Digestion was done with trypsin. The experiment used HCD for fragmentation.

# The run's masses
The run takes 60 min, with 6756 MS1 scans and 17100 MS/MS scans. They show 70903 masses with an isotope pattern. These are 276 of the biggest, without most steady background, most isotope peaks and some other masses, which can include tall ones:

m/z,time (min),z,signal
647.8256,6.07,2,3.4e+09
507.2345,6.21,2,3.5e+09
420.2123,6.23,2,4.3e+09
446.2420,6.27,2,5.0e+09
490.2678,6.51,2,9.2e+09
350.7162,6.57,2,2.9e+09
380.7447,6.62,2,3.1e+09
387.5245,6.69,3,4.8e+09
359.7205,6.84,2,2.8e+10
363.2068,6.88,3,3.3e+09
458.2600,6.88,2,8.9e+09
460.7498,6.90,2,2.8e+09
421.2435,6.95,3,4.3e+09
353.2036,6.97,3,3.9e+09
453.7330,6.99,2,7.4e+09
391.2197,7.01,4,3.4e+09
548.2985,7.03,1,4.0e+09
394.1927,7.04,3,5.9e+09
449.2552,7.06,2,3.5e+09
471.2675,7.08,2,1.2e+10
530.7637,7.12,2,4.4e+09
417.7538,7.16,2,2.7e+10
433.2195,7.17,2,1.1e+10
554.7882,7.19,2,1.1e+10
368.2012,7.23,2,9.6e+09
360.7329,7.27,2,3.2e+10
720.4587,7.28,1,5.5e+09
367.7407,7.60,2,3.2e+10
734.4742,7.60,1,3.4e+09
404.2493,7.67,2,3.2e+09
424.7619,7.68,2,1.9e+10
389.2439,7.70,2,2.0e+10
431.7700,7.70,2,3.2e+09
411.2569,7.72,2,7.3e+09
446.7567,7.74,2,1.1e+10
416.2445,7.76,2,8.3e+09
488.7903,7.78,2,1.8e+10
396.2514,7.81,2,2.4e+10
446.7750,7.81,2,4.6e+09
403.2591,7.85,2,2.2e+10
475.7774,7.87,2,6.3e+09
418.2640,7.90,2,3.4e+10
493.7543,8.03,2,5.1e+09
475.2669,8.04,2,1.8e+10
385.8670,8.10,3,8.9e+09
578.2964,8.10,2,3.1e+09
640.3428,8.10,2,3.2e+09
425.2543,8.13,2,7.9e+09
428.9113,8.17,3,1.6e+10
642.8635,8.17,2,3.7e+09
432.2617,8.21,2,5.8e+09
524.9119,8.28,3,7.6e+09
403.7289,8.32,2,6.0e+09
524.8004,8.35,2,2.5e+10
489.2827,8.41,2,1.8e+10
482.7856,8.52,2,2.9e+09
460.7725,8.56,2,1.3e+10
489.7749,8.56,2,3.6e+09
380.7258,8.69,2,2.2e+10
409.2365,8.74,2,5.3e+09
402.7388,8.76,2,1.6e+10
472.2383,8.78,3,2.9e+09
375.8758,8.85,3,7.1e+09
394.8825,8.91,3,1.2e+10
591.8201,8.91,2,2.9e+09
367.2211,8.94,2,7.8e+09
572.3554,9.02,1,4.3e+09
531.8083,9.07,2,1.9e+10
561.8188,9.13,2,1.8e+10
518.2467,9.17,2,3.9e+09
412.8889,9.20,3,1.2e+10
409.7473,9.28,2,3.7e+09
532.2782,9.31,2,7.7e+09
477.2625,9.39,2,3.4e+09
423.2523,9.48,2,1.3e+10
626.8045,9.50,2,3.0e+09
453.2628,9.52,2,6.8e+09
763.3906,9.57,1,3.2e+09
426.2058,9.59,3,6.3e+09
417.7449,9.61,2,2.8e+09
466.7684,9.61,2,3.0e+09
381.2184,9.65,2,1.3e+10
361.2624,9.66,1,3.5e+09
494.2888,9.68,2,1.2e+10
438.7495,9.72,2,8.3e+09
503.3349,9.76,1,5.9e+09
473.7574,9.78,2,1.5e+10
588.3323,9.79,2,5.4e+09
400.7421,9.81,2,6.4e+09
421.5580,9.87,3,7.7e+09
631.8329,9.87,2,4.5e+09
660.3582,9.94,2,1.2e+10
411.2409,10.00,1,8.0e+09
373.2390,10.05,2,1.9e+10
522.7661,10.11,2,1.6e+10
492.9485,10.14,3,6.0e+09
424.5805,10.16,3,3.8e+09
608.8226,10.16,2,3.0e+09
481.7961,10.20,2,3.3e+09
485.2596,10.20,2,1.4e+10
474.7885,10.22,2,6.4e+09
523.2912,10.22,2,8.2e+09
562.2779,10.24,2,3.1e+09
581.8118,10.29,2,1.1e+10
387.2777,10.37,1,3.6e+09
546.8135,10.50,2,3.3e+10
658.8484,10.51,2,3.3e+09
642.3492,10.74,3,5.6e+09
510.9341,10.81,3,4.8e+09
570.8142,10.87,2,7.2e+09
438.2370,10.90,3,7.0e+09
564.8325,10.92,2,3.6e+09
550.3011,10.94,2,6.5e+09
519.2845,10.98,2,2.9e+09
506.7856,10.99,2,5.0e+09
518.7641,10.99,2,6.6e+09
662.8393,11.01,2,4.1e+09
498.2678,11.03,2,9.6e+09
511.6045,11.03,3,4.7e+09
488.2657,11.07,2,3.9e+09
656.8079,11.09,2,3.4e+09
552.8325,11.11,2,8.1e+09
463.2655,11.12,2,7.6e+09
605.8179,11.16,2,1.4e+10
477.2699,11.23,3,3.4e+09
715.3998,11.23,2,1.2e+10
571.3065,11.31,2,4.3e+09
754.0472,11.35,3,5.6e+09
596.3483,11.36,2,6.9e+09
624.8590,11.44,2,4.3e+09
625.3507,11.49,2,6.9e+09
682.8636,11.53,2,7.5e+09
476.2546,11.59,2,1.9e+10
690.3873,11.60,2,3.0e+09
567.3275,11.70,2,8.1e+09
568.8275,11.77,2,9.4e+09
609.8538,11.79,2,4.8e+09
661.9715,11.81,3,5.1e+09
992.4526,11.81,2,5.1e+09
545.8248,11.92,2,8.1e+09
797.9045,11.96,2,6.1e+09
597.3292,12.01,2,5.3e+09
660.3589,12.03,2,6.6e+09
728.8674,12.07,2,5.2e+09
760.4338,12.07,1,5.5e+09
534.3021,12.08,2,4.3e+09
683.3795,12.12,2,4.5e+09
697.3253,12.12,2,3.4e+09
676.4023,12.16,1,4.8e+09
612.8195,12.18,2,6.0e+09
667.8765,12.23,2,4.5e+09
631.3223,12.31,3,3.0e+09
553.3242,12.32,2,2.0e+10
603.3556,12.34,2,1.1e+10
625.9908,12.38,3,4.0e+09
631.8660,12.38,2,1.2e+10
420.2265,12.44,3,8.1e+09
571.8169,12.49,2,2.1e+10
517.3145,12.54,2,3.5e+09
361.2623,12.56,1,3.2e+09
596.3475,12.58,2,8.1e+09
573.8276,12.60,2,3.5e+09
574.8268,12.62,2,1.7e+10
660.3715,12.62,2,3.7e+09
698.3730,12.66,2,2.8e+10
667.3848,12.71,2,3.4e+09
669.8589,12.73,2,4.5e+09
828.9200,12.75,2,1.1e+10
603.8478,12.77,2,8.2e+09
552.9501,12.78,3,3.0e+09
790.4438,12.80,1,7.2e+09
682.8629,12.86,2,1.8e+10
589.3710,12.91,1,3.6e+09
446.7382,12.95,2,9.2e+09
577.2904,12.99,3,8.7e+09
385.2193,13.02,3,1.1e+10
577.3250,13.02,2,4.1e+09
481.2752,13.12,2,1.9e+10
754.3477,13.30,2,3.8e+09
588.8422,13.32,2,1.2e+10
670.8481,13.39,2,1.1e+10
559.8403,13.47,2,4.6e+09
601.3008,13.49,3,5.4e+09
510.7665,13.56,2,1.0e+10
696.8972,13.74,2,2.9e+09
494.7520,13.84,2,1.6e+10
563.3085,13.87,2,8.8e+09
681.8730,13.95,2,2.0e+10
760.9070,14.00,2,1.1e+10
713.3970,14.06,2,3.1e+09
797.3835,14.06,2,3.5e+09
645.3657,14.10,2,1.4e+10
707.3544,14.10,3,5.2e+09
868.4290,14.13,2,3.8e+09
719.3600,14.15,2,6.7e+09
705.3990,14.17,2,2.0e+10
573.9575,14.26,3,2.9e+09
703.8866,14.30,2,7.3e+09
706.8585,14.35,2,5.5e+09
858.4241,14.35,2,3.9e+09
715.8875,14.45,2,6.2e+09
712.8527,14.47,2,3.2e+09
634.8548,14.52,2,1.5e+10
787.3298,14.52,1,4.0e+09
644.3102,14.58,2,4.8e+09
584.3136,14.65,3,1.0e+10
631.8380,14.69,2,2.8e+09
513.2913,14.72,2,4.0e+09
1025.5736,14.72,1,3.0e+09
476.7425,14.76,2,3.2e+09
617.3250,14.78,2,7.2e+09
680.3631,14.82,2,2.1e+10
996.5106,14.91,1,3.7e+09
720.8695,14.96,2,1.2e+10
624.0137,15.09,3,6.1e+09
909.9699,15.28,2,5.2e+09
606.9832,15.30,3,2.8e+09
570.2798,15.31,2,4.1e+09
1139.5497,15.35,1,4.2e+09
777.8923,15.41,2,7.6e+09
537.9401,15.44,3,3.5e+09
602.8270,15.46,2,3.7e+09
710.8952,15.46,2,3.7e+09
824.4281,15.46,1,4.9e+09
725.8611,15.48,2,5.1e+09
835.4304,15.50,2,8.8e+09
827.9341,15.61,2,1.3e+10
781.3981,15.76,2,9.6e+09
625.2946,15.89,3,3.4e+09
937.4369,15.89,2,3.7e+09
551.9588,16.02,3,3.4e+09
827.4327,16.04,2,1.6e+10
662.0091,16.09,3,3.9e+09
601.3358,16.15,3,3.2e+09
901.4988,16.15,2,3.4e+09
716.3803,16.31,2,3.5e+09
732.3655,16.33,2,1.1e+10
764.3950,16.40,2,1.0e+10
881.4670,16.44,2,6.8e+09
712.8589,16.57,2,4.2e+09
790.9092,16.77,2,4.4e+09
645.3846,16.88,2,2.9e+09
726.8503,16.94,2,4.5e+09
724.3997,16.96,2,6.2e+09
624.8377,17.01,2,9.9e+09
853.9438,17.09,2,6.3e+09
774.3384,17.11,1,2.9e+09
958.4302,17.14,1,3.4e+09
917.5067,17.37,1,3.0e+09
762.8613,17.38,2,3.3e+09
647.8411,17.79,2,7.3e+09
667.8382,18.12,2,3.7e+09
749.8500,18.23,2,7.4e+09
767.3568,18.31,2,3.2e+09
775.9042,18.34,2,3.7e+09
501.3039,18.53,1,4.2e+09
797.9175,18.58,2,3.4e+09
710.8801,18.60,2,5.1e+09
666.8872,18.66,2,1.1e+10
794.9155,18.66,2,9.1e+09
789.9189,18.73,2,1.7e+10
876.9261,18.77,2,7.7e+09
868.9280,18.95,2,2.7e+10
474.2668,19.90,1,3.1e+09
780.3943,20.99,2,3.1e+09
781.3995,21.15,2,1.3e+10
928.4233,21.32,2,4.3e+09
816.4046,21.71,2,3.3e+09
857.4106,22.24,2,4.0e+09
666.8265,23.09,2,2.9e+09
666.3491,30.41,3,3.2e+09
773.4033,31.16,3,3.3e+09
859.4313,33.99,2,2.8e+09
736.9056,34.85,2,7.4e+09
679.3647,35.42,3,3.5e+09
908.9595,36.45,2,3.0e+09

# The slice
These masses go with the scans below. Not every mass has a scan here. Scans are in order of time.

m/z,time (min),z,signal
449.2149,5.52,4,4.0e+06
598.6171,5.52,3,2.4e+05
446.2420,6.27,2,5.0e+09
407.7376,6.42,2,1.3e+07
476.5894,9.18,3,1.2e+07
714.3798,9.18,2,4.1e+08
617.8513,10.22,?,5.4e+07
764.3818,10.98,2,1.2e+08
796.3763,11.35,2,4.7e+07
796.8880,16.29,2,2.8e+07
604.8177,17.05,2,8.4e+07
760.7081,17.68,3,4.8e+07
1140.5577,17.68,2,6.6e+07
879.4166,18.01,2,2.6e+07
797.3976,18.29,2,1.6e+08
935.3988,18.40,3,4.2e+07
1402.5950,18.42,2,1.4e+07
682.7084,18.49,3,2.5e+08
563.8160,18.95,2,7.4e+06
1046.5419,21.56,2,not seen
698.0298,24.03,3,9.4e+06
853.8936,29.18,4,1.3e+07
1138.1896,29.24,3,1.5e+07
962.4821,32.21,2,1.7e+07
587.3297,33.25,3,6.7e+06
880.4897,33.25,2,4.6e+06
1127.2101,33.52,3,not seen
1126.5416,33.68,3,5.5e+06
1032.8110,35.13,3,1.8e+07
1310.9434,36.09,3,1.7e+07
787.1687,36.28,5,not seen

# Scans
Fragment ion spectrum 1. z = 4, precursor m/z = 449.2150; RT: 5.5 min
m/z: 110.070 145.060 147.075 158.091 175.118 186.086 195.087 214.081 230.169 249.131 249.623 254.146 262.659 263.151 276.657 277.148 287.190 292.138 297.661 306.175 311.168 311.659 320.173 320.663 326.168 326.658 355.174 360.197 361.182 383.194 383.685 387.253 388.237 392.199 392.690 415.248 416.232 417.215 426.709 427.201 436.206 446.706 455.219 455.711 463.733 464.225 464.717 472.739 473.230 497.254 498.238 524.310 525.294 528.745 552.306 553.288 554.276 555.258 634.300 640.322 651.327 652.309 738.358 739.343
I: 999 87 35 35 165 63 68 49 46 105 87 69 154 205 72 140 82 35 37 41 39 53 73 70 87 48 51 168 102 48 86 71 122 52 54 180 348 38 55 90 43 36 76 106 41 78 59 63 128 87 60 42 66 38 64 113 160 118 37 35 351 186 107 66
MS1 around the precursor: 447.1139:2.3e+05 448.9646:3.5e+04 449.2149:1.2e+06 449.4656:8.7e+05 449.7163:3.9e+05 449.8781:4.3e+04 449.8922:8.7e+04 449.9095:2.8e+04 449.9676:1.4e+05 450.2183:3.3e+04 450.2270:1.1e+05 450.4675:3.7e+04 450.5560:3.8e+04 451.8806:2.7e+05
Top candidate: (+229.16)-GQ(+0.98)HSSGSGQSPGHGQR
Estimated confidence: highly likely, 90%
Also possible: none in contention
Peak assignments: 110.070 H immonium; 145.060 int(SG); 158.091 y1-NH3; 175.118 y1; 186.086 int(GQ); 195.087 int(GH); 230.169 whole tag; 249.131 y4²⁺; 277.148 b3²⁺; 287.190 b1; 292.138 int(PGH); 311.659 b4-H2O²⁺; 320.663 b4²⁺; 326.168 y6²⁺; 355.174 b5-H2O²⁺; 360.197 y3; 383.685 b6-H2O²⁺; 388.237 a2; 392.690 b6²⁺; 416.232 b2; 427.201 b7-H2O²⁺; 436.206 b7²⁺; 455.711 b8-H2O²⁺; 464.717 b8²⁺; 497.254 y4; 525.294 a3; 528.745 b9²⁺; 553.288 b3; 554.276 y5; 634.300 y6-NH3; 640.322 b4; 651.327 y6; 738.358 y7

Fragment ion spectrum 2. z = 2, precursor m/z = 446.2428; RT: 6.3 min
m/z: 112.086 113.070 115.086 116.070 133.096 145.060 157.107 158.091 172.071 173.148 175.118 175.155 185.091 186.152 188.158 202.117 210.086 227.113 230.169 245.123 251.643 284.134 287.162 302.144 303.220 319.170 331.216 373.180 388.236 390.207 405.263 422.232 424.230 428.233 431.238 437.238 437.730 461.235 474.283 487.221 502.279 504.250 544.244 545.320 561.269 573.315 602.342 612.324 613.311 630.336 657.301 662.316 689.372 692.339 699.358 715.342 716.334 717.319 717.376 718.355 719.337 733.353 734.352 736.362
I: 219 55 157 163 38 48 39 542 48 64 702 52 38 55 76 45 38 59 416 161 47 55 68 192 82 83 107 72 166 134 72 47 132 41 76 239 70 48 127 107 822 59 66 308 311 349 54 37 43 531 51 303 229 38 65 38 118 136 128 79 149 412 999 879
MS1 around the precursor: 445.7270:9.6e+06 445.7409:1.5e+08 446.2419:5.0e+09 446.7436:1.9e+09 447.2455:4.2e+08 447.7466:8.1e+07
Top candidate: (+229.16)-TGNAGSR
Estimated confidence: almost certain, 99%
Also possible: none in contention
Peak assignments: 112.086 R-NH3 immonium; 145.060 int(GS); 157.107 y1-H2O; 158.091 y1-NH3; 172.071 int(GN); 175.118 y1; 230.169 whole tag; 245.123 y2-NH3; 302.144 y3-NH3; 303.220 a1; 319.170 y3; 331.216 b1; 373.180 y4-NH3; 388.236 b2; 390.207 y4; 437.238 parent-H2O²⁺; 437.730 parent-NH3²⁺; 474.283 a3; 487.221 y5-NH3; 502.279 b3; 504.250 y5; 544.244 y6-NH3; 545.320 a4; 561.269 y6; 573.315 b4; 602.342 a5; 612.324 b5-H2O; 613.311 b5-NH3; 630.336 b5; 699.358 b6-H2O

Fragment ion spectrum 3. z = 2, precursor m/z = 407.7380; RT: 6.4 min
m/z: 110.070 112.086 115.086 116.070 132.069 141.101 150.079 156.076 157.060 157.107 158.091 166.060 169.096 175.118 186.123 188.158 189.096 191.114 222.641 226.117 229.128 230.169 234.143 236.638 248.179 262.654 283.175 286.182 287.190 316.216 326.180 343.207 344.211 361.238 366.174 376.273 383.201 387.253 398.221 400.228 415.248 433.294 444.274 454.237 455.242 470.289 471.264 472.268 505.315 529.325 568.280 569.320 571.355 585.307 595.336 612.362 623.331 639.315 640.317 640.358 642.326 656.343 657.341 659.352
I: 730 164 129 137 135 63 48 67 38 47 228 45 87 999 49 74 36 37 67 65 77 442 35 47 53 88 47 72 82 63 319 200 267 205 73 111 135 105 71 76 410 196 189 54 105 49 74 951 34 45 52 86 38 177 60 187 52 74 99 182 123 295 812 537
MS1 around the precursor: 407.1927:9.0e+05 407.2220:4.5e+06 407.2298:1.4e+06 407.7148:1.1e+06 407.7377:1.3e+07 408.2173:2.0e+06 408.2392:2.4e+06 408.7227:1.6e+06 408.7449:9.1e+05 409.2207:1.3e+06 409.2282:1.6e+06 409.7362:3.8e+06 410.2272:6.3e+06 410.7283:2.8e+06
Top candidate: (+229.16)-GGAGPAR
Estimated confidence: about even, 45%
Also possible: (+229.16)-GGAGAPR, less likely, 5%; anything else, about even, 50%
The order of two neighbouring residues is in doubt.
Peak assignments for the first candidate: 112.086 R-NH3 immonium; 141.101 int(PA-CO); 157.107 y1-H2O; 158.091 y1-NH3; 169.096 int(PA); 175.118 y1; 226.117 int(AGP); 229.128 y2-NH3; 230.169 whole tag; 287.190 b1; 316.216 a2; 326.180 y3-NH3; 343.207 y3; 344.211 b2; 383.201 y4-NH3; 387.253 a3; 400.228 y4; 415.248 b3; 444.274 a4; 454.237 y5-NH3; 471.264 y5; 472.268 b4; 569.320 b5; 612.362 a6; 640.358 b6

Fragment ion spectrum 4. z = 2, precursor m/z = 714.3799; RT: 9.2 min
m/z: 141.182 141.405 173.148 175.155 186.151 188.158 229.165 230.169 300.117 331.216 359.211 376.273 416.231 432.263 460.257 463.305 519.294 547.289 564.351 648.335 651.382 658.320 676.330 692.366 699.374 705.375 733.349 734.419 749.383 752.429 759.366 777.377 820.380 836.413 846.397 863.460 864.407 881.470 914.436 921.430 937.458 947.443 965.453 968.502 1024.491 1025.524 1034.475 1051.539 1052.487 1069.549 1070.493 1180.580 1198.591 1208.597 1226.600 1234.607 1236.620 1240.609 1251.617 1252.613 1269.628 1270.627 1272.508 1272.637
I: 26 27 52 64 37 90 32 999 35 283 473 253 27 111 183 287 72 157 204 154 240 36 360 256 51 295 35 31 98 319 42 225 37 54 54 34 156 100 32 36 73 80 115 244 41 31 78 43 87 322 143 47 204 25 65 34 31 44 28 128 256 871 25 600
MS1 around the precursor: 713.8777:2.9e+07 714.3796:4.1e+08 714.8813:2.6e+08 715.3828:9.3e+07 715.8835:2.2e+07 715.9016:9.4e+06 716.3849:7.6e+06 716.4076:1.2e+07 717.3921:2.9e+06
Top candidate: (+229.16)-ETSETSTSK(+229.16)
Estimated confidence: almost certain, 99%
Also possible: none in contention
Peak assignments: 230.169 whole tag; 331.216 a1; 359.211 b1; 376.273 y1; 432.263 a2; 460.257 b2; 463.305 y2; 519.294 a3; 547.289 b3; 564.351 y3; 648.335 a4; 651.382 y4; 658.320 b4-H2O; 676.330 b4; 705.375 parent-H2O²⁺; 734.419 y5-H2O; 749.383 a5; 752.429 y5; 759.366 b5-H2O; 777.377 b5; 836.413 a6; 846.397 b6-H2O; 863.460 y6-H2O; 864.407 b6; 881.470 y6; 937.458 a7; 947.443 b7-H2O; 965.453 b7; 968.502 y7; 1024.491 a8; 1034.475 b8-H2O; 1051.539 y8-H2O; 1052.487 b8; 1069.549 y8

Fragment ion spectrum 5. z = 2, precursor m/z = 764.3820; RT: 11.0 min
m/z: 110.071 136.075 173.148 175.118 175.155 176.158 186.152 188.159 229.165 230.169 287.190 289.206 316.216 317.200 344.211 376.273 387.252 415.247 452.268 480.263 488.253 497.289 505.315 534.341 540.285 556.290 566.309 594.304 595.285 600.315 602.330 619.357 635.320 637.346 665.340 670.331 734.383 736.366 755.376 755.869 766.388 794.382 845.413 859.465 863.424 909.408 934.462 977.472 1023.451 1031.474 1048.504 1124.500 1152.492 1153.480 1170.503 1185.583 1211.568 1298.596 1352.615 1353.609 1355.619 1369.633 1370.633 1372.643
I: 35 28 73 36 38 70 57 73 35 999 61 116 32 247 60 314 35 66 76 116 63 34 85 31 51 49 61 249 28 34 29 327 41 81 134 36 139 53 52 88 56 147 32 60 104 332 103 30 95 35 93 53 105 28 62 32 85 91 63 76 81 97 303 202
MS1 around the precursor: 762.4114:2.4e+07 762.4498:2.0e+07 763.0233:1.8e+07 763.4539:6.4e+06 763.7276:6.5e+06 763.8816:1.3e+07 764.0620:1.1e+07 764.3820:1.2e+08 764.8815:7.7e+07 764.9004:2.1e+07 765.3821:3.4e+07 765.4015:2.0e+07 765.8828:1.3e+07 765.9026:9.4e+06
Top candidate: (+229.16)-SYNAEDNEK(+229.16)
Estimated confidence: almost certain, 99%
Also possible: none in contention
Peak assignments: 136.075 Y immonium; 230.169 whole tag; 289.206 a1; 317.200 b1; 376.273 y1; 452.268 a2; 480.263 b2; 505.315 y2; 566.309 a3; 594.304 b3; 602.330 y3-NH3; 619.357 y3; 637.346 a4; 665.340 b4; 734.383 y4; 755.376 parent-H2O²⁺; 755.869 parent-NH3²⁺; 766.388 a5; 794.382 b5; 845.413 y5-H2O; 863.424 y5; 909.408 b6; 934.462 y6; 1023.451 b7; 1031.474 y7-NH3; 1048.504 y7; 1124.500 a8; 1152.492 b8; 1211.568 y8

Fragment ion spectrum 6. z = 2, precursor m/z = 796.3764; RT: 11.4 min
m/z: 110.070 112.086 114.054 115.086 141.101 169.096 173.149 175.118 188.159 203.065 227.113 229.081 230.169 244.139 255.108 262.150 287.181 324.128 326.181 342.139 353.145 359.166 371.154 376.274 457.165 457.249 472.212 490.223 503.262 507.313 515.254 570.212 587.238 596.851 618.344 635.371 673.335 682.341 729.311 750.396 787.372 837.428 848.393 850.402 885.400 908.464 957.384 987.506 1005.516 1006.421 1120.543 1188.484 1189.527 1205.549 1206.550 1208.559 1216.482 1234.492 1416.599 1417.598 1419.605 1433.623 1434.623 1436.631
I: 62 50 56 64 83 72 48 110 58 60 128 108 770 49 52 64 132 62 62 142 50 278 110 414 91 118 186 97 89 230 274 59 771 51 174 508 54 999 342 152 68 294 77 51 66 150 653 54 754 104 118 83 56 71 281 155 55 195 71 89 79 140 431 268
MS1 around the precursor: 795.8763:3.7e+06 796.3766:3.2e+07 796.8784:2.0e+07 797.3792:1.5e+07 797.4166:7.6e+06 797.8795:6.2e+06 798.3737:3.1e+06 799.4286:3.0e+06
Top candidate: (+42.01)-ADSRDPASDQMK(+229.16)
Estimated confidence: almost certain, 99%
Also possible: none in contention
Peak assignments: 112.086 R-NH3 immonium; 114.054 b1; 141.101 int(PA-CO); 169.096 int(PA); 203.065 int(DS); 229.081 b2; 230.169 whole tag; 244.139 int(SR); 359.166 int(DSR); 371.154 int(DPAS); 376.274 y1; 472.212 b4; 503.262 y7²⁺; 507.313 y2; 570.212 b5-NH3; 587.238 b5; 618.344 y3-NH3; 635.371 y3; 673.335 y10-H2O²⁺; 682.341 y10²⁺; 750.396 y4; 787.372 parent-H2O²⁺; 837.428 y5; 908.464 y6; 957.384 b9; 987.506 y7-H2O; 1005.516 y7; 1120.543 y8; 1188.484 a11; 1216.482 b11

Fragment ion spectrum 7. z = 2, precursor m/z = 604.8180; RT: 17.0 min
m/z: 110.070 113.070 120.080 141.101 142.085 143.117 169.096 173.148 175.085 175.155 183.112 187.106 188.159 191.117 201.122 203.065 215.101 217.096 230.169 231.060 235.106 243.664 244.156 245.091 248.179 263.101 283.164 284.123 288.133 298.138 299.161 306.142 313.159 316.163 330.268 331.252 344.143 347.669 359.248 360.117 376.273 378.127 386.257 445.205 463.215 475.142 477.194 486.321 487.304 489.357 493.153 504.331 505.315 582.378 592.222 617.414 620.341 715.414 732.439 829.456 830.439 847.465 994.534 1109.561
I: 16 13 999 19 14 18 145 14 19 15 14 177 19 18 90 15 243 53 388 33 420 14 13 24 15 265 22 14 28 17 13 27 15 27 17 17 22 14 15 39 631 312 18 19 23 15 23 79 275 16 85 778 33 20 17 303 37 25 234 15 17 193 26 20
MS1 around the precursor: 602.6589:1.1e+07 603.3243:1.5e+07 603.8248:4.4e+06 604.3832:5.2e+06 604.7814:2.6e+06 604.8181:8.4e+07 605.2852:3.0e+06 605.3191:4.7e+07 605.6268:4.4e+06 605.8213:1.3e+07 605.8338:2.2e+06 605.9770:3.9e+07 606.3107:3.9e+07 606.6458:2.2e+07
Top candidate: VDFDDIQK(+229.16)
Estimated confidence: almost certain, 99%
Also possible: none in contention
Peak assignments: 120.080 F immonium; 187.106 a2; 203.065 int(DD-CO); 215.101 b2; 230.169 whole tag; 231.060 int(DD); 235.106 int(DF-CO); 263.101 int(DF); 344.143 int(DDI); 359.248 y1-NH3; 376.273 y1; 378.127 int(DFD); 477.194 b4; 486.321 y2-H2O; 487.304 y2-NH3; 493.153 int(DFDD); 504.331 y2; 592.222 b5; 617.414 y3; 715.414 y4-NH3; 732.439 y4; 829.456 y5-H2O; 830.439 y5-NH3; 847.465 y5; 994.534 y6; 1109.561 y7

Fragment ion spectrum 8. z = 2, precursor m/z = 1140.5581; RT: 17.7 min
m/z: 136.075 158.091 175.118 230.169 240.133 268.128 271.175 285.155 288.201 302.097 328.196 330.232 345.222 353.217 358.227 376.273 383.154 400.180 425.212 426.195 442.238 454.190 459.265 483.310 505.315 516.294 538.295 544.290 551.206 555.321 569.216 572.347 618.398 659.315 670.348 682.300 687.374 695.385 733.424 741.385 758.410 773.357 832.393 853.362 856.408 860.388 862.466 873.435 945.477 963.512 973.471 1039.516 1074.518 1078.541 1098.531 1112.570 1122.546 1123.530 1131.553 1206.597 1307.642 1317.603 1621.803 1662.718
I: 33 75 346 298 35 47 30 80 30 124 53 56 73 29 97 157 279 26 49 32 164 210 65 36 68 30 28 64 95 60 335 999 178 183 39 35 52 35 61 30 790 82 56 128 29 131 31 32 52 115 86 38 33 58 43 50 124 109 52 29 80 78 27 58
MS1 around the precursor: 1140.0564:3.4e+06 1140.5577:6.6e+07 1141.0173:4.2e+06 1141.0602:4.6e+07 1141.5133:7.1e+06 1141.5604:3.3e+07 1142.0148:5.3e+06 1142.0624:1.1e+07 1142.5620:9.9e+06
Top candidate: (+229.16)-QGEDNSITQDTEDLEK(+229.16)
Estimated confidence: almost certain, 99%
Also possible: none in contention
Peak assignments: 230.169 whole tag; 302.097 int(GED); 330.232 a1; 358.227 b1; 376.273 y1; 505.315 y2; 516.294 a3; 544.290 b3; 618.398 y3; 659.315 b4; 733.424 y4; 773.357 b5; 832.393 a6; 860.388 b6; 862.466 y5; 945.477 a7; 963.512 y6; 973.471 b7; 1074.518 b8; 1078.541 y7; 1131.553 parent-H2O²⁺; 1206.597 y8; 1307.642 y9; 1317.603 b10; 1621.803 y12; 1662.718 b13

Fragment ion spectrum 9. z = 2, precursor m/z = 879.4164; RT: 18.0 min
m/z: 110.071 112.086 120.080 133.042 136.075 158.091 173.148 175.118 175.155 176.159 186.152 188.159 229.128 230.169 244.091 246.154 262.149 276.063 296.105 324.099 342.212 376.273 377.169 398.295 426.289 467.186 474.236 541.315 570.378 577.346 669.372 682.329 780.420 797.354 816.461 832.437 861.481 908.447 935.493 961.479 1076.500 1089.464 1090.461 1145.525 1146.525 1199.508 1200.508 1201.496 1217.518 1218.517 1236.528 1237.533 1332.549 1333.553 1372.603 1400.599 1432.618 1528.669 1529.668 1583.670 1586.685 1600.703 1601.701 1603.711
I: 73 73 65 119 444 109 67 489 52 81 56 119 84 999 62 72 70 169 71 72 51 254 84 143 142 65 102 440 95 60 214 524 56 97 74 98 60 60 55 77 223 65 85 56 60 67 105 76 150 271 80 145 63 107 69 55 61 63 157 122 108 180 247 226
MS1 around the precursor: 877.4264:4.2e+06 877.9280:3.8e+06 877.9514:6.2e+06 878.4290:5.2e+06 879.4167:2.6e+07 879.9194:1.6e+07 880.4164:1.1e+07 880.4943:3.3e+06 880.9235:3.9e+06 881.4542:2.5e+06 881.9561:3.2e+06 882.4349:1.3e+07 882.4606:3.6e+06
Top candidate: (+229.16)-PVDQYEDC(+57.02)YLAR
Estimated confidence: almost certain, 99%
Also possible: none in contention
Peak assignments: 112.086 R-NH3 immonium; 133.042 C(cam) immonium; 136.075 Y immonium; 158.091 y1-NH3; 175.118 y1; 229.128 y2-NH3; 230.169 whole tag; 244.091 int(DQ); 246.154 y2; 276.063 int(DC(+57.02)); 296.105 int(C(+57.02)Y-CO); 324.099 int(C(+57.02)Y); 342.212 y3-NH3; 398.295 a2; 426.289 b2; 541.315 b3; 669.372 b4; 682.329 y5; 797.354 y6; 832.437 b5; 961.479 b6; 1076.500 b7; 1089.464 y8; 1090.461 y8 13C; 1199.508 y9-H2O; 1217.518 y9; 1218.517 b8-H2O; 1236.528 b8; 1332.549 y10

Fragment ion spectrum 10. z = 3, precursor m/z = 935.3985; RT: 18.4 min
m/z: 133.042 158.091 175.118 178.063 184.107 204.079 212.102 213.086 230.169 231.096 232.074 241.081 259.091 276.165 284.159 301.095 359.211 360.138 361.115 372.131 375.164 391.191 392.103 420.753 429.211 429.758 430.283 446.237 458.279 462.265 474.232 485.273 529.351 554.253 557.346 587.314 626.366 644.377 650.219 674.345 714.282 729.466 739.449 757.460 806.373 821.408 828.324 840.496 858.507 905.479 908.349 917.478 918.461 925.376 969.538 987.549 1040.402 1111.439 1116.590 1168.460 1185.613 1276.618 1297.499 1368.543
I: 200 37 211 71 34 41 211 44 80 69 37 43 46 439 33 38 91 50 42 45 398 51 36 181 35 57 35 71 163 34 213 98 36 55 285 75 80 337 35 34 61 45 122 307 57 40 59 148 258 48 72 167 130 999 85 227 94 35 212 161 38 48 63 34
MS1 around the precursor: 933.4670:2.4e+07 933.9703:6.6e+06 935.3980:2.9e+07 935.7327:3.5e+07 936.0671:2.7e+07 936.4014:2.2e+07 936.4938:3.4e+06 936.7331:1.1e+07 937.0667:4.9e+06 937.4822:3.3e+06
Top candidate: (+229.16)-EVVSLTEEC(+57.02)C(+57.02)AEGADPNC(+57.02)YDTR
Estimated confidence: almost certain, 99%
Also possible: none in contention
Peak assignments: 133.042 C(cam) immonium; 158.091 y1-NH3; 175.118 y1; 184.107 int(PN-CO); 204.079 int(C(+57.02)A-CO); 212.102 int(PN); 213.086 int(DP); 230.169 whole tag; 231.096 int(TE); 232.074 int(C(+57.02)A); 241.081 int(EE-H2O); 259.091 int(EE); 276.165 y2; 359.211 b1; 360.138 int(TEE); 361.115 int(C(+57.02)AE); 372.131 int(PNC(+57.02)); 391.191 y3; 392.103 int(C(+57.02)C(+57.02)A); 430.283 a2; 458.279 b2; 529.351 a3; 554.253 y4; 557.346 b3; 626.366 b4-H2O; 644.377 b4; 650.219 int(PNC(+57.02)YD); 714.282 y5; 729.466 a5; 739.449 b5-H2O; 757.460 b5; 828.324 y6; 840.496 b6-H2O; 858.507 b6; 908.349 y7-NH3; 925.376 y7; 969.538 b7-H2O; 987.549 b7; 1040.402 y8; 1111.439 y9; 1116.590 b8; 1168.460 y10; 1276.618 b9; 1297.499 y11; 1368.543 y12

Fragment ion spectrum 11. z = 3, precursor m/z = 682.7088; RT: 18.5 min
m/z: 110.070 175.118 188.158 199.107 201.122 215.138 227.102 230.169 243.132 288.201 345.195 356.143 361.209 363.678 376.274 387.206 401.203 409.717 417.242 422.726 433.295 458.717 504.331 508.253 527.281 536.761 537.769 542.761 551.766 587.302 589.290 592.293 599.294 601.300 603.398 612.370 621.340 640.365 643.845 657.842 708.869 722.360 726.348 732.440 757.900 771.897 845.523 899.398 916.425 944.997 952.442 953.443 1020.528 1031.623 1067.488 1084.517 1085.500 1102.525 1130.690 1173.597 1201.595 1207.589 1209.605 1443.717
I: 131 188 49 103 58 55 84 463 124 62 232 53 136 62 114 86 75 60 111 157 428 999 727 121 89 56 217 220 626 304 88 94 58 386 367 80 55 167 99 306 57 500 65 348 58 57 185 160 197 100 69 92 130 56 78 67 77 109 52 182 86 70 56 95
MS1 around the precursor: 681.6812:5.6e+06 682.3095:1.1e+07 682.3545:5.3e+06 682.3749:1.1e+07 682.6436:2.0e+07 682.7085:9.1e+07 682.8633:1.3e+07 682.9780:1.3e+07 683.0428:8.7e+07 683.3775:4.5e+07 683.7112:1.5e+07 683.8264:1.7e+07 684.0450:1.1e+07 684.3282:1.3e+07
Top candidate: (+229.16)-DDRGQDVSVLEVAGK(+229.16)
Estimated confidence: almost certain, 99%
Also possible: none in contention
Peak assignments: 215.138 int(LE-CO); 230.169 whole tag; 243.132 int(LE); 345.195 b1; 376.274 y1; 401.203 b5²⁺; 433.295 y2; 458.717 b6²⁺; 504.331 y3; 508.253 b7²⁺; 542.761 b8-H2O²⁺; 551.766 b8²⁺; 592.293 b9-H2O²⁺; 599.294 b3-NH3; 601.300 b9²⁺; 603.398 y4; 657.842 b10²⁺; 722.360 b11²⁺; 732.440 y5; 771.897 b12²⁺; 845.523 y6; 899.398 b6-NH3; 916.425 b6; 1031.623 y8; 1084.517 b8-H2O; 1085.500 b8-NH3; 1102.525 b8; 1130.690 y9; 1173.597 a9; 1201.595 b9; 1443.717 b11

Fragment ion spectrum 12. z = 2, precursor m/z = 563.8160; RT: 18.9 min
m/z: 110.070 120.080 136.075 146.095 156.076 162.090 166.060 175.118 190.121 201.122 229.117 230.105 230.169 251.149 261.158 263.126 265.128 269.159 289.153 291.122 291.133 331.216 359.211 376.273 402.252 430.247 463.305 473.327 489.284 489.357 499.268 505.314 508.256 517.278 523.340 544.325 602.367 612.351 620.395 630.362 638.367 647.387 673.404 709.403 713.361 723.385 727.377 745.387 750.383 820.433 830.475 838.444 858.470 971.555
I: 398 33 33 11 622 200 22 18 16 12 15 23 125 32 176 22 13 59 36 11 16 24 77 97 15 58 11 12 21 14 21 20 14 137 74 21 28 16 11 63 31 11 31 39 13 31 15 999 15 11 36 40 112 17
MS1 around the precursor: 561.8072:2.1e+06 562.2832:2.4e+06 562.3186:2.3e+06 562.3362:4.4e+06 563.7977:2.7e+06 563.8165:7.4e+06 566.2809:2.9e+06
Top candidate: (+229.16)-EASIDILH
Estimated confidence: almost certain, 99%
Also possible: none in contention
Peak assignments: 110.070 H immonium; 156.076 y1; 201.122 int(SI); 229.117 int(ID); 230.169 whole tag; 251.149 y2-H2O; 269.159 y2; 331.216 a1; 359.211 b1; 402.252 a2; 430.247 b2; 489.284 a3; 499.268 b3-H2O; 517.278 b3; 602.367 a4; 612.351 b4-H2O; 630.362 b4; 727.377 b5-H2O; 745.387 b5; 830.475 a6; 858.470 b6; 971.555 b7

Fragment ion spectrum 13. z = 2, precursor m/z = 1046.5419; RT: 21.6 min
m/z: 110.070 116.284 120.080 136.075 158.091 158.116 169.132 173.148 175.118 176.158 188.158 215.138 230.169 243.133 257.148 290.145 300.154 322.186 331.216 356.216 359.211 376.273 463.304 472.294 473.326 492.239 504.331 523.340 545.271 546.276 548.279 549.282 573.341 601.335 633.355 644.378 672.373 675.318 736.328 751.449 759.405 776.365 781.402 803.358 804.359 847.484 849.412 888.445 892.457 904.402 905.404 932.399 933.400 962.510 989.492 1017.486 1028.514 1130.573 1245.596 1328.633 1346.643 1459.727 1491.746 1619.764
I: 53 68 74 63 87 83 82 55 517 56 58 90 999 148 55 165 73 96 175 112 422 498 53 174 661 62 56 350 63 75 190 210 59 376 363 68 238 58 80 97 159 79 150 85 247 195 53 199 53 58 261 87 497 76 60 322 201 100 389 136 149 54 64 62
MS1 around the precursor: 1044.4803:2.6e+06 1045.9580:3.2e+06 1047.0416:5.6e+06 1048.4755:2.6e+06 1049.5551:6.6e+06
Top candidate: (+229.16)-ELEASEELDTIC(+57.02)PK(+229.16)
Estimated confidence: almost certain, 99%
Also possible: none in contention
Peak assignments: 215.138 int(TI); 230.169 whole tag; 243.133 int(LE); 331.216 a1; 359.211 b1; 376.273 y1; 472.294 b2; 473.326 y2; 573.341 a3; 601.335 b3; 633.355 y3; 644.378 a4; 672.373 b4; 759.405 b5; 847.484 y5; 888.445 b6; 962.510 y6; 989.492 a7; 1017.486 b7; 1130.573 b8; 1245.596 b9; 1328.633 b10-H2O; 1346.643 b10; 1459.727 b11; 1491.746 y11; 1619.764 b12

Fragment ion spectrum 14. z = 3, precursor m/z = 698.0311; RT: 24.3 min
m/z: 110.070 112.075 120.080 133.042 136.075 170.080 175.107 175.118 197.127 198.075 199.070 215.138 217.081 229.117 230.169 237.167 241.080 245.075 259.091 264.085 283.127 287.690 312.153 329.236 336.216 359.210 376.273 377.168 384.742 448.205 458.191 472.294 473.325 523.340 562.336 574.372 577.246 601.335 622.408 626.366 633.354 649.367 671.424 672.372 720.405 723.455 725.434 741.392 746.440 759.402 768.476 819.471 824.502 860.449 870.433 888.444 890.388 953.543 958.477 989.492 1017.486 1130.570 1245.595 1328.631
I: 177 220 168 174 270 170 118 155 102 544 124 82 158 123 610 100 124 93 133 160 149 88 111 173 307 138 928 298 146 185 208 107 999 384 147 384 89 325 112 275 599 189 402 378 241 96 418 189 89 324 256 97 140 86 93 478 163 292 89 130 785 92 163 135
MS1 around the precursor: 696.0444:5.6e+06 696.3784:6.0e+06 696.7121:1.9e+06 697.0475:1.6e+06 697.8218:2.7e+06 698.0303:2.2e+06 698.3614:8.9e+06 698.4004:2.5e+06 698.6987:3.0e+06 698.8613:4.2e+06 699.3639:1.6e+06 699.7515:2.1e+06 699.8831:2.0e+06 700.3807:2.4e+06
The same neutral mass as scan 13, at another charge, but 3 min later. Shared peaks include that scan's b5, b6, b7, b8, b9, y1, y2 and y3.
Top candidate: (+229.16)-ELEASEELDTIC(+57.02)PK(+229.16)
Estimated confidence: almost certain, 99%
Also possible: none in contention
Peak assignments: 133.042 C(cam) immonium; 230.169 whole tag; 237.167 y2²⁺; 359.210 b1; 376.273 y1; 472.294 b2; 473.325 y2; 601.335 b3; 633.354 y3; 672.372 b4; 741.392 b5-H2O; 746.440 y4; 759.402 b5; 860.449 a6; 870.433 b6-H2O; 888.444 b6; 989.492 a7; 1017.486 b7; 1130.570 b8; 1245.595 b9; 1328.631 b10-H2O

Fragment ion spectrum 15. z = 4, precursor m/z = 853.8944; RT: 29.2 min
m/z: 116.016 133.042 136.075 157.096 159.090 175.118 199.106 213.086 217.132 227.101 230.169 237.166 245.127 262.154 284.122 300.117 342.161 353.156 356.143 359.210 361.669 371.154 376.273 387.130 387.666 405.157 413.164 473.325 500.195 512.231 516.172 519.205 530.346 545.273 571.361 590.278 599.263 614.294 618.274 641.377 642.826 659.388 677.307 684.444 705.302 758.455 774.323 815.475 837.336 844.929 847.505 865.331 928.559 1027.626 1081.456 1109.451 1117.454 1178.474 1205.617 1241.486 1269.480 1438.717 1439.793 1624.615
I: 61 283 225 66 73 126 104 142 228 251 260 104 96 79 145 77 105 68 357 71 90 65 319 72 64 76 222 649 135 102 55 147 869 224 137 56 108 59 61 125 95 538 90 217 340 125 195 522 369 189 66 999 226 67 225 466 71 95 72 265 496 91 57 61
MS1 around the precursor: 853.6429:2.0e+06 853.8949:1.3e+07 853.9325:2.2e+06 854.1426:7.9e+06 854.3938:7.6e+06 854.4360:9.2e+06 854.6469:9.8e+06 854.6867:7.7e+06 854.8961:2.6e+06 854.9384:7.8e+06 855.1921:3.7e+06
Top candidate: (+229.16)-EGEC(+57.02)C(+57.02)PFC(+57.02)PEEYVSPDAEVIGVEGPK(+229.16)
Estimated confidence: almost certain, 99%
Also possible: none in contention
Peak assignments: 133.042 C(cam) immonium; 136.075 Y immonium; 157.096 int(GV); 199.106 int(PE-CO); 213.086 int(PD); 217.132 int(PF-CO); 227.101 int(PE); 230.169 whole tag; 237.166 y2²⁺; 245.127 int(PF); 284.122 int(PDA); 300.117 int(SPD); 356.143 int(PEE); 359.210 b1; 371.154 int(SPDA); 376.273 y1; 387.130 int(C(+57.02)PE); 405.157 int(C(+57.02)PF); 413.164 int(PDAE); 473.325 y2; 512.231 int(PDAEV); 516.172 int(C(+57.02)PEE); 519.205 int(PEEY); 530.346 y3; 545.273 b3; 618.274 int(PEEYV); 641.377 y4-H2O; 659.388 y4; 677.307 a4; 705.302 b4; 758.455 y5; 815.475 y6; 837.336 a5; 865.331 b5; 928.559 y7; 1027.626 y8; 1081.456 a7; 1109.451 b7; 1241.486 a8; 1269.480 b8; 1439.793 y12; 1624.615 b11

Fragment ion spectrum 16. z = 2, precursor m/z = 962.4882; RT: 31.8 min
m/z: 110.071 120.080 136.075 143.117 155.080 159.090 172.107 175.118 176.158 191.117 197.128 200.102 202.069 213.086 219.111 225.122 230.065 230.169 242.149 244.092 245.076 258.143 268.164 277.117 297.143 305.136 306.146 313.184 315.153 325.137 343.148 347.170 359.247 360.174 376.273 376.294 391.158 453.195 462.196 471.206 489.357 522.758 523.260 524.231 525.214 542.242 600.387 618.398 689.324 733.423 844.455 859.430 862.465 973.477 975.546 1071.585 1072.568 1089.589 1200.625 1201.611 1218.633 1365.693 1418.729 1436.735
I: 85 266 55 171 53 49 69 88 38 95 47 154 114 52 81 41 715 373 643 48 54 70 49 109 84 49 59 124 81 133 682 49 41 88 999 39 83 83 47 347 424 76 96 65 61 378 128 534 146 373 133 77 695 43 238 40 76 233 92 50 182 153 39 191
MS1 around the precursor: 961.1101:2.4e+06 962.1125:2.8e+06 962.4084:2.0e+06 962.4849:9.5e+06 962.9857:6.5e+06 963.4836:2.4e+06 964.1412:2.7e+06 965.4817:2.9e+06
Top candidate: no peptide assigned

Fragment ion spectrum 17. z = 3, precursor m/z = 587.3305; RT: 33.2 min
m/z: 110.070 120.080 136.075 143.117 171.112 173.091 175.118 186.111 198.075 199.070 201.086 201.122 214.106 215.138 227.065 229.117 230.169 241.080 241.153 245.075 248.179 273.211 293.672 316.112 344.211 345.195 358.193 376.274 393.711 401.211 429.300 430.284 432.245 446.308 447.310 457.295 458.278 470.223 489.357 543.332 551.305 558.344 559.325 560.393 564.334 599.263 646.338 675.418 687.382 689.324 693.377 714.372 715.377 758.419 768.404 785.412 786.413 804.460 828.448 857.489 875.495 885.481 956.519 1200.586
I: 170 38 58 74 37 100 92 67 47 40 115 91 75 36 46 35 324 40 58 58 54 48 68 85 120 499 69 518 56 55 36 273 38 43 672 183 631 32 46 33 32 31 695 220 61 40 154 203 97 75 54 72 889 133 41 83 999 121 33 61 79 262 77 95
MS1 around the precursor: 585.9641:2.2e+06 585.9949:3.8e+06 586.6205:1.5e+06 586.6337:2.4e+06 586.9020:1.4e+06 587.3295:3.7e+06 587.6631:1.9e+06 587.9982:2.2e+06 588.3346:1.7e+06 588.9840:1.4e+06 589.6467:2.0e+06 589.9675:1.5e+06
Top candidate: (+229.16)-NLEEAVAEDLAK(+229.16)
Estimated confidence: almost certain, 99%
Also possible: none in contention
Peak assignments: 143.117 int(AV-CO); 171.112 int(AV); 173.091 int(EA-CO); 201.086 int(EA); 201.122 int(DL-CO); 227.065 int(ED-H2O); 229.117 int(DL); 230.169 whole tag; 245.075 int(ED); 316.112 int(AED); 344.211 b1; 376.274 y1; 429.300 a2; 430.284 y2-NH3; 447.310 y2; 457.295 b2; 558.344 a3; 560.393 y3; 675.418 y4; 687.382 a4; 715.377 b4; 758.419 a5; 768.404 b5-H2O; 786.413 b5; 804.460 y5; 857.489 y6-H2O; 875.495 y6; 885.481 b6; 956.519 b7; 1200.586 b9

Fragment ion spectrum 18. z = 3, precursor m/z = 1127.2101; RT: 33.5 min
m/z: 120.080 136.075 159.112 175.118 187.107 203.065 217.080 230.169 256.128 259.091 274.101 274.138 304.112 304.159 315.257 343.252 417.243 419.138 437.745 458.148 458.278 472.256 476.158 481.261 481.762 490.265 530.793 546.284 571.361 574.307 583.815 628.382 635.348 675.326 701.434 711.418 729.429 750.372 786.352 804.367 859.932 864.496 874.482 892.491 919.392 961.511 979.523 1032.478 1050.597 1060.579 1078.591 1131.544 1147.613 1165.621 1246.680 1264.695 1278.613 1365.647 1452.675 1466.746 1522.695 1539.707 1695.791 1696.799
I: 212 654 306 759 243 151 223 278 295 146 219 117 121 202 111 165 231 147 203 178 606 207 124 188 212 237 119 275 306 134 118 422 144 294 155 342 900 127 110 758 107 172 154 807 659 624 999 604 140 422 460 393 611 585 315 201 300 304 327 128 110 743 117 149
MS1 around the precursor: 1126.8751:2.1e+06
Top candidate: (+229.16)-IDIGTYSVSVSDTDGVSSSFVLDEEELER with an M+2 precursor
Estimated confidence: almost certain, 99%
Also possible: none in contention
Peak assignments: 120.080 F immonium; 136.075 Y immonium; 159.112 int(SV-CO); 175.118 y1; 187.107 int(SV); 203.065 int(SD); 217.080 int(DT); 230.169 whole tag; 256.128 int(SVS-H2O); 259.091 int(EE); 274.101 int(TDG); 274.138 int(SVS); 304.112 int(SDT); 304.159 y2; 315.257 a1; 343.252 b1; 417.243 y3; 419.138 int(SDTD); 458.278 b2; 546.284 y4; 571.361 b3; 628.382 b4; 675.326 y5; 701.434 a5; 711.418 b5-H2O; 729.429 b5; 786.352 y6-H2O; 804.367 y6; 864.496 a6; 874.482 b6-H2O; 892.491 b6; 919.392 y7; 961.511 b7-H2O; 979.523 b7; 1032.478 y8; 1050.597 a8; 1060.579 b8-H2O; 1078.591 b8; 1131.544 y9; 1147.613 b9-H2O; 1165.621 b9; 1246.680 b10-H2O; 1264.695 b10; 1278.613 y10; 1365.647 y11; 1452.675 y12; 1466.746 b12; 1539.707 y13; 1695.791 y15; 1696.799 y15 13C

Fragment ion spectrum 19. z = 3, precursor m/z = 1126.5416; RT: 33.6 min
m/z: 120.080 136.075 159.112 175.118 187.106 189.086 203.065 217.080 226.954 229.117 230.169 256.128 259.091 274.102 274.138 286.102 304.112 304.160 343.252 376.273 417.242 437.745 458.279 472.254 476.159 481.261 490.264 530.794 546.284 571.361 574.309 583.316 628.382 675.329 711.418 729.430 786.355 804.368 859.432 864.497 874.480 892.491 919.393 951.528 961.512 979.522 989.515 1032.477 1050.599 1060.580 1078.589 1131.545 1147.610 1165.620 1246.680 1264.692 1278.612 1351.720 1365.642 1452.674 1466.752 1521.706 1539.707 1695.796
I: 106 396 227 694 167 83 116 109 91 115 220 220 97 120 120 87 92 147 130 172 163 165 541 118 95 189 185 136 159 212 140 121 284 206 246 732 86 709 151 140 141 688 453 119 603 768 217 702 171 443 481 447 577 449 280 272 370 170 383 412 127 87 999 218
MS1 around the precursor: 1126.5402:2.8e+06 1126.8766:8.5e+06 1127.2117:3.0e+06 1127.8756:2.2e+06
Top candidate: (+229.16)-IDIGTYSVSVSDTDGVSSSFVLDEEELER
Estimated confidence: almost certain, 99%
Also possible: none in contention
Peak assignments: 120.080 F immonium; 136.075 Y immonium; 159.112 int(SV-CO); 175.118 y1; 187.106 int(SV); 189.086 int(DT-CO); 203.065 int(SD); 217.080 int(DT); 229.117 int(DI); 230.169 whole tag; 256.128 int(SVS-H2O); 259.091 int(EE); 274.102 int(TDG); 274.138 int(SVS); 286.102 int(SDT-H2O); 304.112 int(SDT); 304.160 y2; 343.252 b1; 417.242 y3; 458.279 b2; 546.284 y4; 571.361 b3; 628.382 b4; 675.329 y5; 711.418 b5-H2O; 729.430 b5; 786.355 y6-H2O; 804.368 y6; 864.497 a6; 874.480 b6-H2O; 892.491 b6; 919.393 y7; 951.528 a7; 961.512 b7-H2O; 979.522 b7; 1032.477 y8; 1050.599 a8; 1060.580 b8-H2O; 1078.589 b8; 1131.545 y9; 1147.610 b9-H2O; 1165.620 b9; 1246.680 b10-H2O; 1264.692 b10; 1278.612 y10; 1351.720 b11; 1365.642 y11; 1452.674 y12; 1466.752 b12; 1521.706 y13-H2O; 1539.707 y13; 1695.796 y15

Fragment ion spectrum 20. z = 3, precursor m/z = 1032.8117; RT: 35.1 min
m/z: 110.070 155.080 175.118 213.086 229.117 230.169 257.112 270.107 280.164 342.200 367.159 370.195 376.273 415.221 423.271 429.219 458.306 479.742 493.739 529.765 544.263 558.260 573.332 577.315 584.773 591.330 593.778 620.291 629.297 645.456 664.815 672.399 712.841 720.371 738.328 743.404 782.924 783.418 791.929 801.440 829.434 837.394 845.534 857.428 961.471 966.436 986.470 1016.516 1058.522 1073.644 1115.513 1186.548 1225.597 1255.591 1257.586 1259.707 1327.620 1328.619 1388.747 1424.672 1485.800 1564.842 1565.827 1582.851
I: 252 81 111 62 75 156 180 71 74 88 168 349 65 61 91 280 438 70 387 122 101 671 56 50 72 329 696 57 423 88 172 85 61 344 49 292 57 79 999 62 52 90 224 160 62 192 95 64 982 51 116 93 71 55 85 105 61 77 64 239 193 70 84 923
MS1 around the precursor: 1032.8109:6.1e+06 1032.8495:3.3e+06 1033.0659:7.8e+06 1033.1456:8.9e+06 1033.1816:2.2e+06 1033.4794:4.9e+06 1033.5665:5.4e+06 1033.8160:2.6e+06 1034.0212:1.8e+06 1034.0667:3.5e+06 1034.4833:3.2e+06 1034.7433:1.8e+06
Top candidate: (+229.16)-FVDEHEEAAAASGEPGPDPC(+57.02)EVDGLLR
Estimated confidence: almost certain, 99%
Also possible: none in contention
Peak assignments: 110.070 H immonium; 155.080 int(PG); 175.118 y1; 213.086 int(PD); 229.117 int(EV); 230.169 whole tag; 270.107 int(GPD); 367.159 int(PGPD); 429.219 b5²⁺; 458.306 y4; 493.739 b6²⁺; 529.765 y9²⁺; 558.260 b7²⁺; 573.332 y5; 584.773 b8-H2O²⁺; 591.330 b3; 593.778 b8²⁺; 620.291 b9-H2O²⁺; 629.297 b9²⁺; 664.815 b10²⁺; 672.399 y6; 712.841 y13²⁺; 720.371 b4; 801.440 y7; 829.434 a5; 857.428 b5; 961.471 y8; 986.470 b6; 1058.522 y9; 1115.513 b7; 1186.548 b8; 1257.586 b9; 1327.620 y12; 1328.619 b10; 1424.672 y13

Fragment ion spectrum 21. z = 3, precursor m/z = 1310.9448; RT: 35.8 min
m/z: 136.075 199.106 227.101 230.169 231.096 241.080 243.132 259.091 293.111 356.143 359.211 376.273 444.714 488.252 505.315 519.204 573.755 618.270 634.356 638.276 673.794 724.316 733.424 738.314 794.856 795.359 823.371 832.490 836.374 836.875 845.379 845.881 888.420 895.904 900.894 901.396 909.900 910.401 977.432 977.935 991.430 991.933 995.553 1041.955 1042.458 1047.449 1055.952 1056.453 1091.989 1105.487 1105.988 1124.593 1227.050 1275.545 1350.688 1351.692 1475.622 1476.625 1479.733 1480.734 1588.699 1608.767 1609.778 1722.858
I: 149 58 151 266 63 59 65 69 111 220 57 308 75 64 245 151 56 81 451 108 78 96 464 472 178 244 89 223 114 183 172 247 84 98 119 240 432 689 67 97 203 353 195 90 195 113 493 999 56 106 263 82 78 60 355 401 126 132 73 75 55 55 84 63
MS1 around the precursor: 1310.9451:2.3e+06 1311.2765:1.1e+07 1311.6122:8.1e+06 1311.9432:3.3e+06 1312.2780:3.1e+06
Top candidate: (+229.16)-EEERDEEEAEITEYEVLEEPEEYVVEEK(+229.16)
Estimated confidence: almost certain, 99%
Also possible: none in contention
Peak assignments: 136.075 Y immonium; 199.106 int(EP-CO); 227.101 int(EP); 230.169 whole tag; 231.096 int(TE); 241.080 int(EE-H2O); 243.132 int(EI); 259.091 int(EE); 293.111 int(EY); 356.143 int(EEP); 359.211 b1; 376.273 y1; 444.714 b5²⁺; 488.252 b2; 505.315 y2; 519.204 int(PEEY); 573.755 b7²⁺; 618.270 int(PEEYV); 634.356 y3; 638.276 b8²⁺; 673.794 b9²⁺; 733.424 y4; 738.314 b10²⁺; 794.856 b11²⁺; 795.359 b11²⁺ 13C; 832.490 y5; 836.374 b12-H2O²⁺; 836.875 b12-H2O²⁺ 13C; 845.379 b12²⁺; 845.881 b12²⁺ 13C; 888.420 b5; 900.894 b13-H2O²⁺; 901.396 b13-NH3²⁺; 909.900 b13²⁺; 910.401 b13²⁺ 13C; 991.430 b14²⁺; 991.933 b14²⁺ 13C; 995.553 y6; 1055.952 b15²⁺; 1056.453 b15²⁺ 13C; 1105.487 b16²⁺; 1105.988 b16²⁺ 13C; 1124.593 y7; 1275.545 b8; 1350.688 y9; 1351.692 y9 13C; 1475.622 b10; 1476.625 b10 13C; 1479.733 y10; 1480.734 y10 13C; 1588.699 b11; 1608.767 y11; 1609.778 y11 13C

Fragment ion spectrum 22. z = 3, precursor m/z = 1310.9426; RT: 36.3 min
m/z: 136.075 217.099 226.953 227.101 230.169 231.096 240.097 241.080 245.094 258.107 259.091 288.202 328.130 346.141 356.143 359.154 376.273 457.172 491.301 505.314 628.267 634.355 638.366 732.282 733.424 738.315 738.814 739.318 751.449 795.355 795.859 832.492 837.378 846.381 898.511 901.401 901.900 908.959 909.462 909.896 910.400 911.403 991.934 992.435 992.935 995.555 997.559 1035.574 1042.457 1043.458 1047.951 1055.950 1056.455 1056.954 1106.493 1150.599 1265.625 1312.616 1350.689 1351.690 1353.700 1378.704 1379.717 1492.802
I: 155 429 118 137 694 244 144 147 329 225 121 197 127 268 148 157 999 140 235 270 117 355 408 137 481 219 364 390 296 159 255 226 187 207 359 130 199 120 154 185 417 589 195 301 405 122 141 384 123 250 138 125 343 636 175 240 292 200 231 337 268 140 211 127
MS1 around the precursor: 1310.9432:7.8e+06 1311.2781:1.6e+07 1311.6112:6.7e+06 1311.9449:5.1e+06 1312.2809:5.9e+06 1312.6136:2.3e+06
The same precursor as scan 21 and at about the same time. Recurring here: scan 21's b15²⁺, y1, y2, y3, y4, y5, y6 and y9.
Top candidate: (+229.16)-EEERDEEEAEITEYEVLEEPEEYVVEEK(+229.16)
Estimated confidence: highly likely, 90%
Also possible: none in contention
Peak assignments: 136.075 Y immonium; 230.169 whole tag; 356.143 int(EEP); 376.273 y1; 505.314 y2; 634.355 y3; 733.424 y4; 738.315 b10²⁺; 738.814 b10²⁺ 13C; 739.318 b10²⁺ 13C2; 832.492 y5; 909.896 b13²⁺; 995.555 y6; 1055.950 b15²⁺; 1350.689 y9; 1351.690 y9 13C

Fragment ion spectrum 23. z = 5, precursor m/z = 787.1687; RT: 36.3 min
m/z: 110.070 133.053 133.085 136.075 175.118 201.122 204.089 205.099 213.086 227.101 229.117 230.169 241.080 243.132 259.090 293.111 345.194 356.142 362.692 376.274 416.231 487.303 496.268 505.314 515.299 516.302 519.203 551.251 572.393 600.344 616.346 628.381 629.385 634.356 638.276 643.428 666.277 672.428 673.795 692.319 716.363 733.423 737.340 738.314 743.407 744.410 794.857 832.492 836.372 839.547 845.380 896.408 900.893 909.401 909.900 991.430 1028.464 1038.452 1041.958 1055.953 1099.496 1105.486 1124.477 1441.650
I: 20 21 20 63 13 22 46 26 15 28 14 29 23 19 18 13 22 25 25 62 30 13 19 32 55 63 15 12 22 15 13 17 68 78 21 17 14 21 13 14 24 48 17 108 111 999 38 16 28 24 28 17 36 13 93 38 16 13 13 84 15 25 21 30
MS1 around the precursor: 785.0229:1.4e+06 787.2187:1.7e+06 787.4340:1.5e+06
Top candidate: (+229.16)-EEERDEEEAEITEYEVLEEPEEYVVEEK(+229.16) with an M+1 precursor
Estimated confidence: almost certain, 99%
Also possible: none in contention
Peak assignments: 136.075 Y immonium; 230.169 whole tag; 356.142 int(EEP); 376.274 y1; 487.303 y2-H2O; 505.314 y2; 519.203 int(PEEY); 616.346 y3-H2O; 634.356 y3; 638.276 b8²⁺; 673.795 b9²⁺; 733.423 y4; 738.314 b10²⁺; 794.857 b11²⁺; 832.492 y5; 836.372 b12-H2O²⁺; 845.380 b12²⁺; 900.893 b13-H2O²⁺; 909.900 b13²⁺; 991.430 b14²⁺; 1055.953 b15²⁺; 1105.486 b16²⁺

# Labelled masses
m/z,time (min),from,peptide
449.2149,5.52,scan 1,(+229.16)-GQ(+0.98)HSSGSGQSPGHGQR
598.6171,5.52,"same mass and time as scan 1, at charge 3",(+229.16)-GQ(+0.98)HSSGSGQSPGHGQR
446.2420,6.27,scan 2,(+229.16)-TGNAGSR
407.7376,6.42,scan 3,(+229.16)-GGAGPAR (only a guess)
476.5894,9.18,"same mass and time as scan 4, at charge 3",(+229.16)-ETSETSTSK(+229.16)
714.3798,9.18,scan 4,(+229.16)-ETSETSTSK(+229.16)
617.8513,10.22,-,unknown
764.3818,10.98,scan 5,(+229.16)-SYNAEDNEK(+229.16)
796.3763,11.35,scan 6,(+42.01)-ADSRDPASDQMK(+229.16)
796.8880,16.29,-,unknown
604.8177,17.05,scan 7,VDFDDIQK(+229.16)
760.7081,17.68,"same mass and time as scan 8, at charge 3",(+229.16)-QGEDNSITQDTEDLEK(+229.16)
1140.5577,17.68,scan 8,(+229.16)-QGEDNSITQDTEDLEK(+229.16)
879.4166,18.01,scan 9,(+229.16)-PVDQYEDC(+57.02)YLAR
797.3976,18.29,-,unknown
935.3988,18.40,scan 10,(+229.16)-EVVSLTEEC(+57.02)C(+57.02)AEGADPNC(+57.02)YDTR
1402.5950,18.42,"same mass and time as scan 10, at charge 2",(+229.16)-EVVSLTEEC(+57.02)C(+57.02)AEGADPNC(+57.02)YDTR
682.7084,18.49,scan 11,(+229.16)-DDRGQDVSVLEVAGK(+229.16)
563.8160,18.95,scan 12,(+229.16)-EASIDILH
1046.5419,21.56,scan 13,(+229.16)-ELEASEELDTIC(+57.02)PK(+229.16)
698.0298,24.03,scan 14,(+229.16)-ELEASEELDTIC(+57.02)PK(+229.16)
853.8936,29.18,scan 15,(+229.16)-EGEC(+57.02)C(+57.02)PFC(+57.02)PEEYVSPDAEVIGVEGPK(+229.16)
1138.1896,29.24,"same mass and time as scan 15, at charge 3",(+229.16)-EGEC(+57.02)C(+57.02)PFC(+57.02)PEEYVSPDAEVIGVEGPK(+229.16)
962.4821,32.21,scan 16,unknown
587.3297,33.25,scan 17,(+229.16)-NLEEAVAEDLAK(+229.16)
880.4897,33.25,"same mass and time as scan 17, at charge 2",(+229.16)-NLEEAVAEDLAK(+229.16)
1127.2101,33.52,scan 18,(+229.16)-IDIGTYSVSVSDTDGVSSSFVLDEEELER with an M+2 precursor
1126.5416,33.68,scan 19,(+229.16)-IDIGTYSVSVSDTDGVSSSFVLDEEELER
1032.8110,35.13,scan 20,(+229.16)-FVDEHEEAAAASGEPGPDPC(+57.02)EVDGLLR
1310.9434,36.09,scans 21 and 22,(+229.16)-EEERDEEEAEITEYEVLEEPEEYVVEEK(+229.16)
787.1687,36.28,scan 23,(+229.16)-EEERDEEEAEITEYEVLEEPEEYVVEEK(+229.16) with an M+1 precursor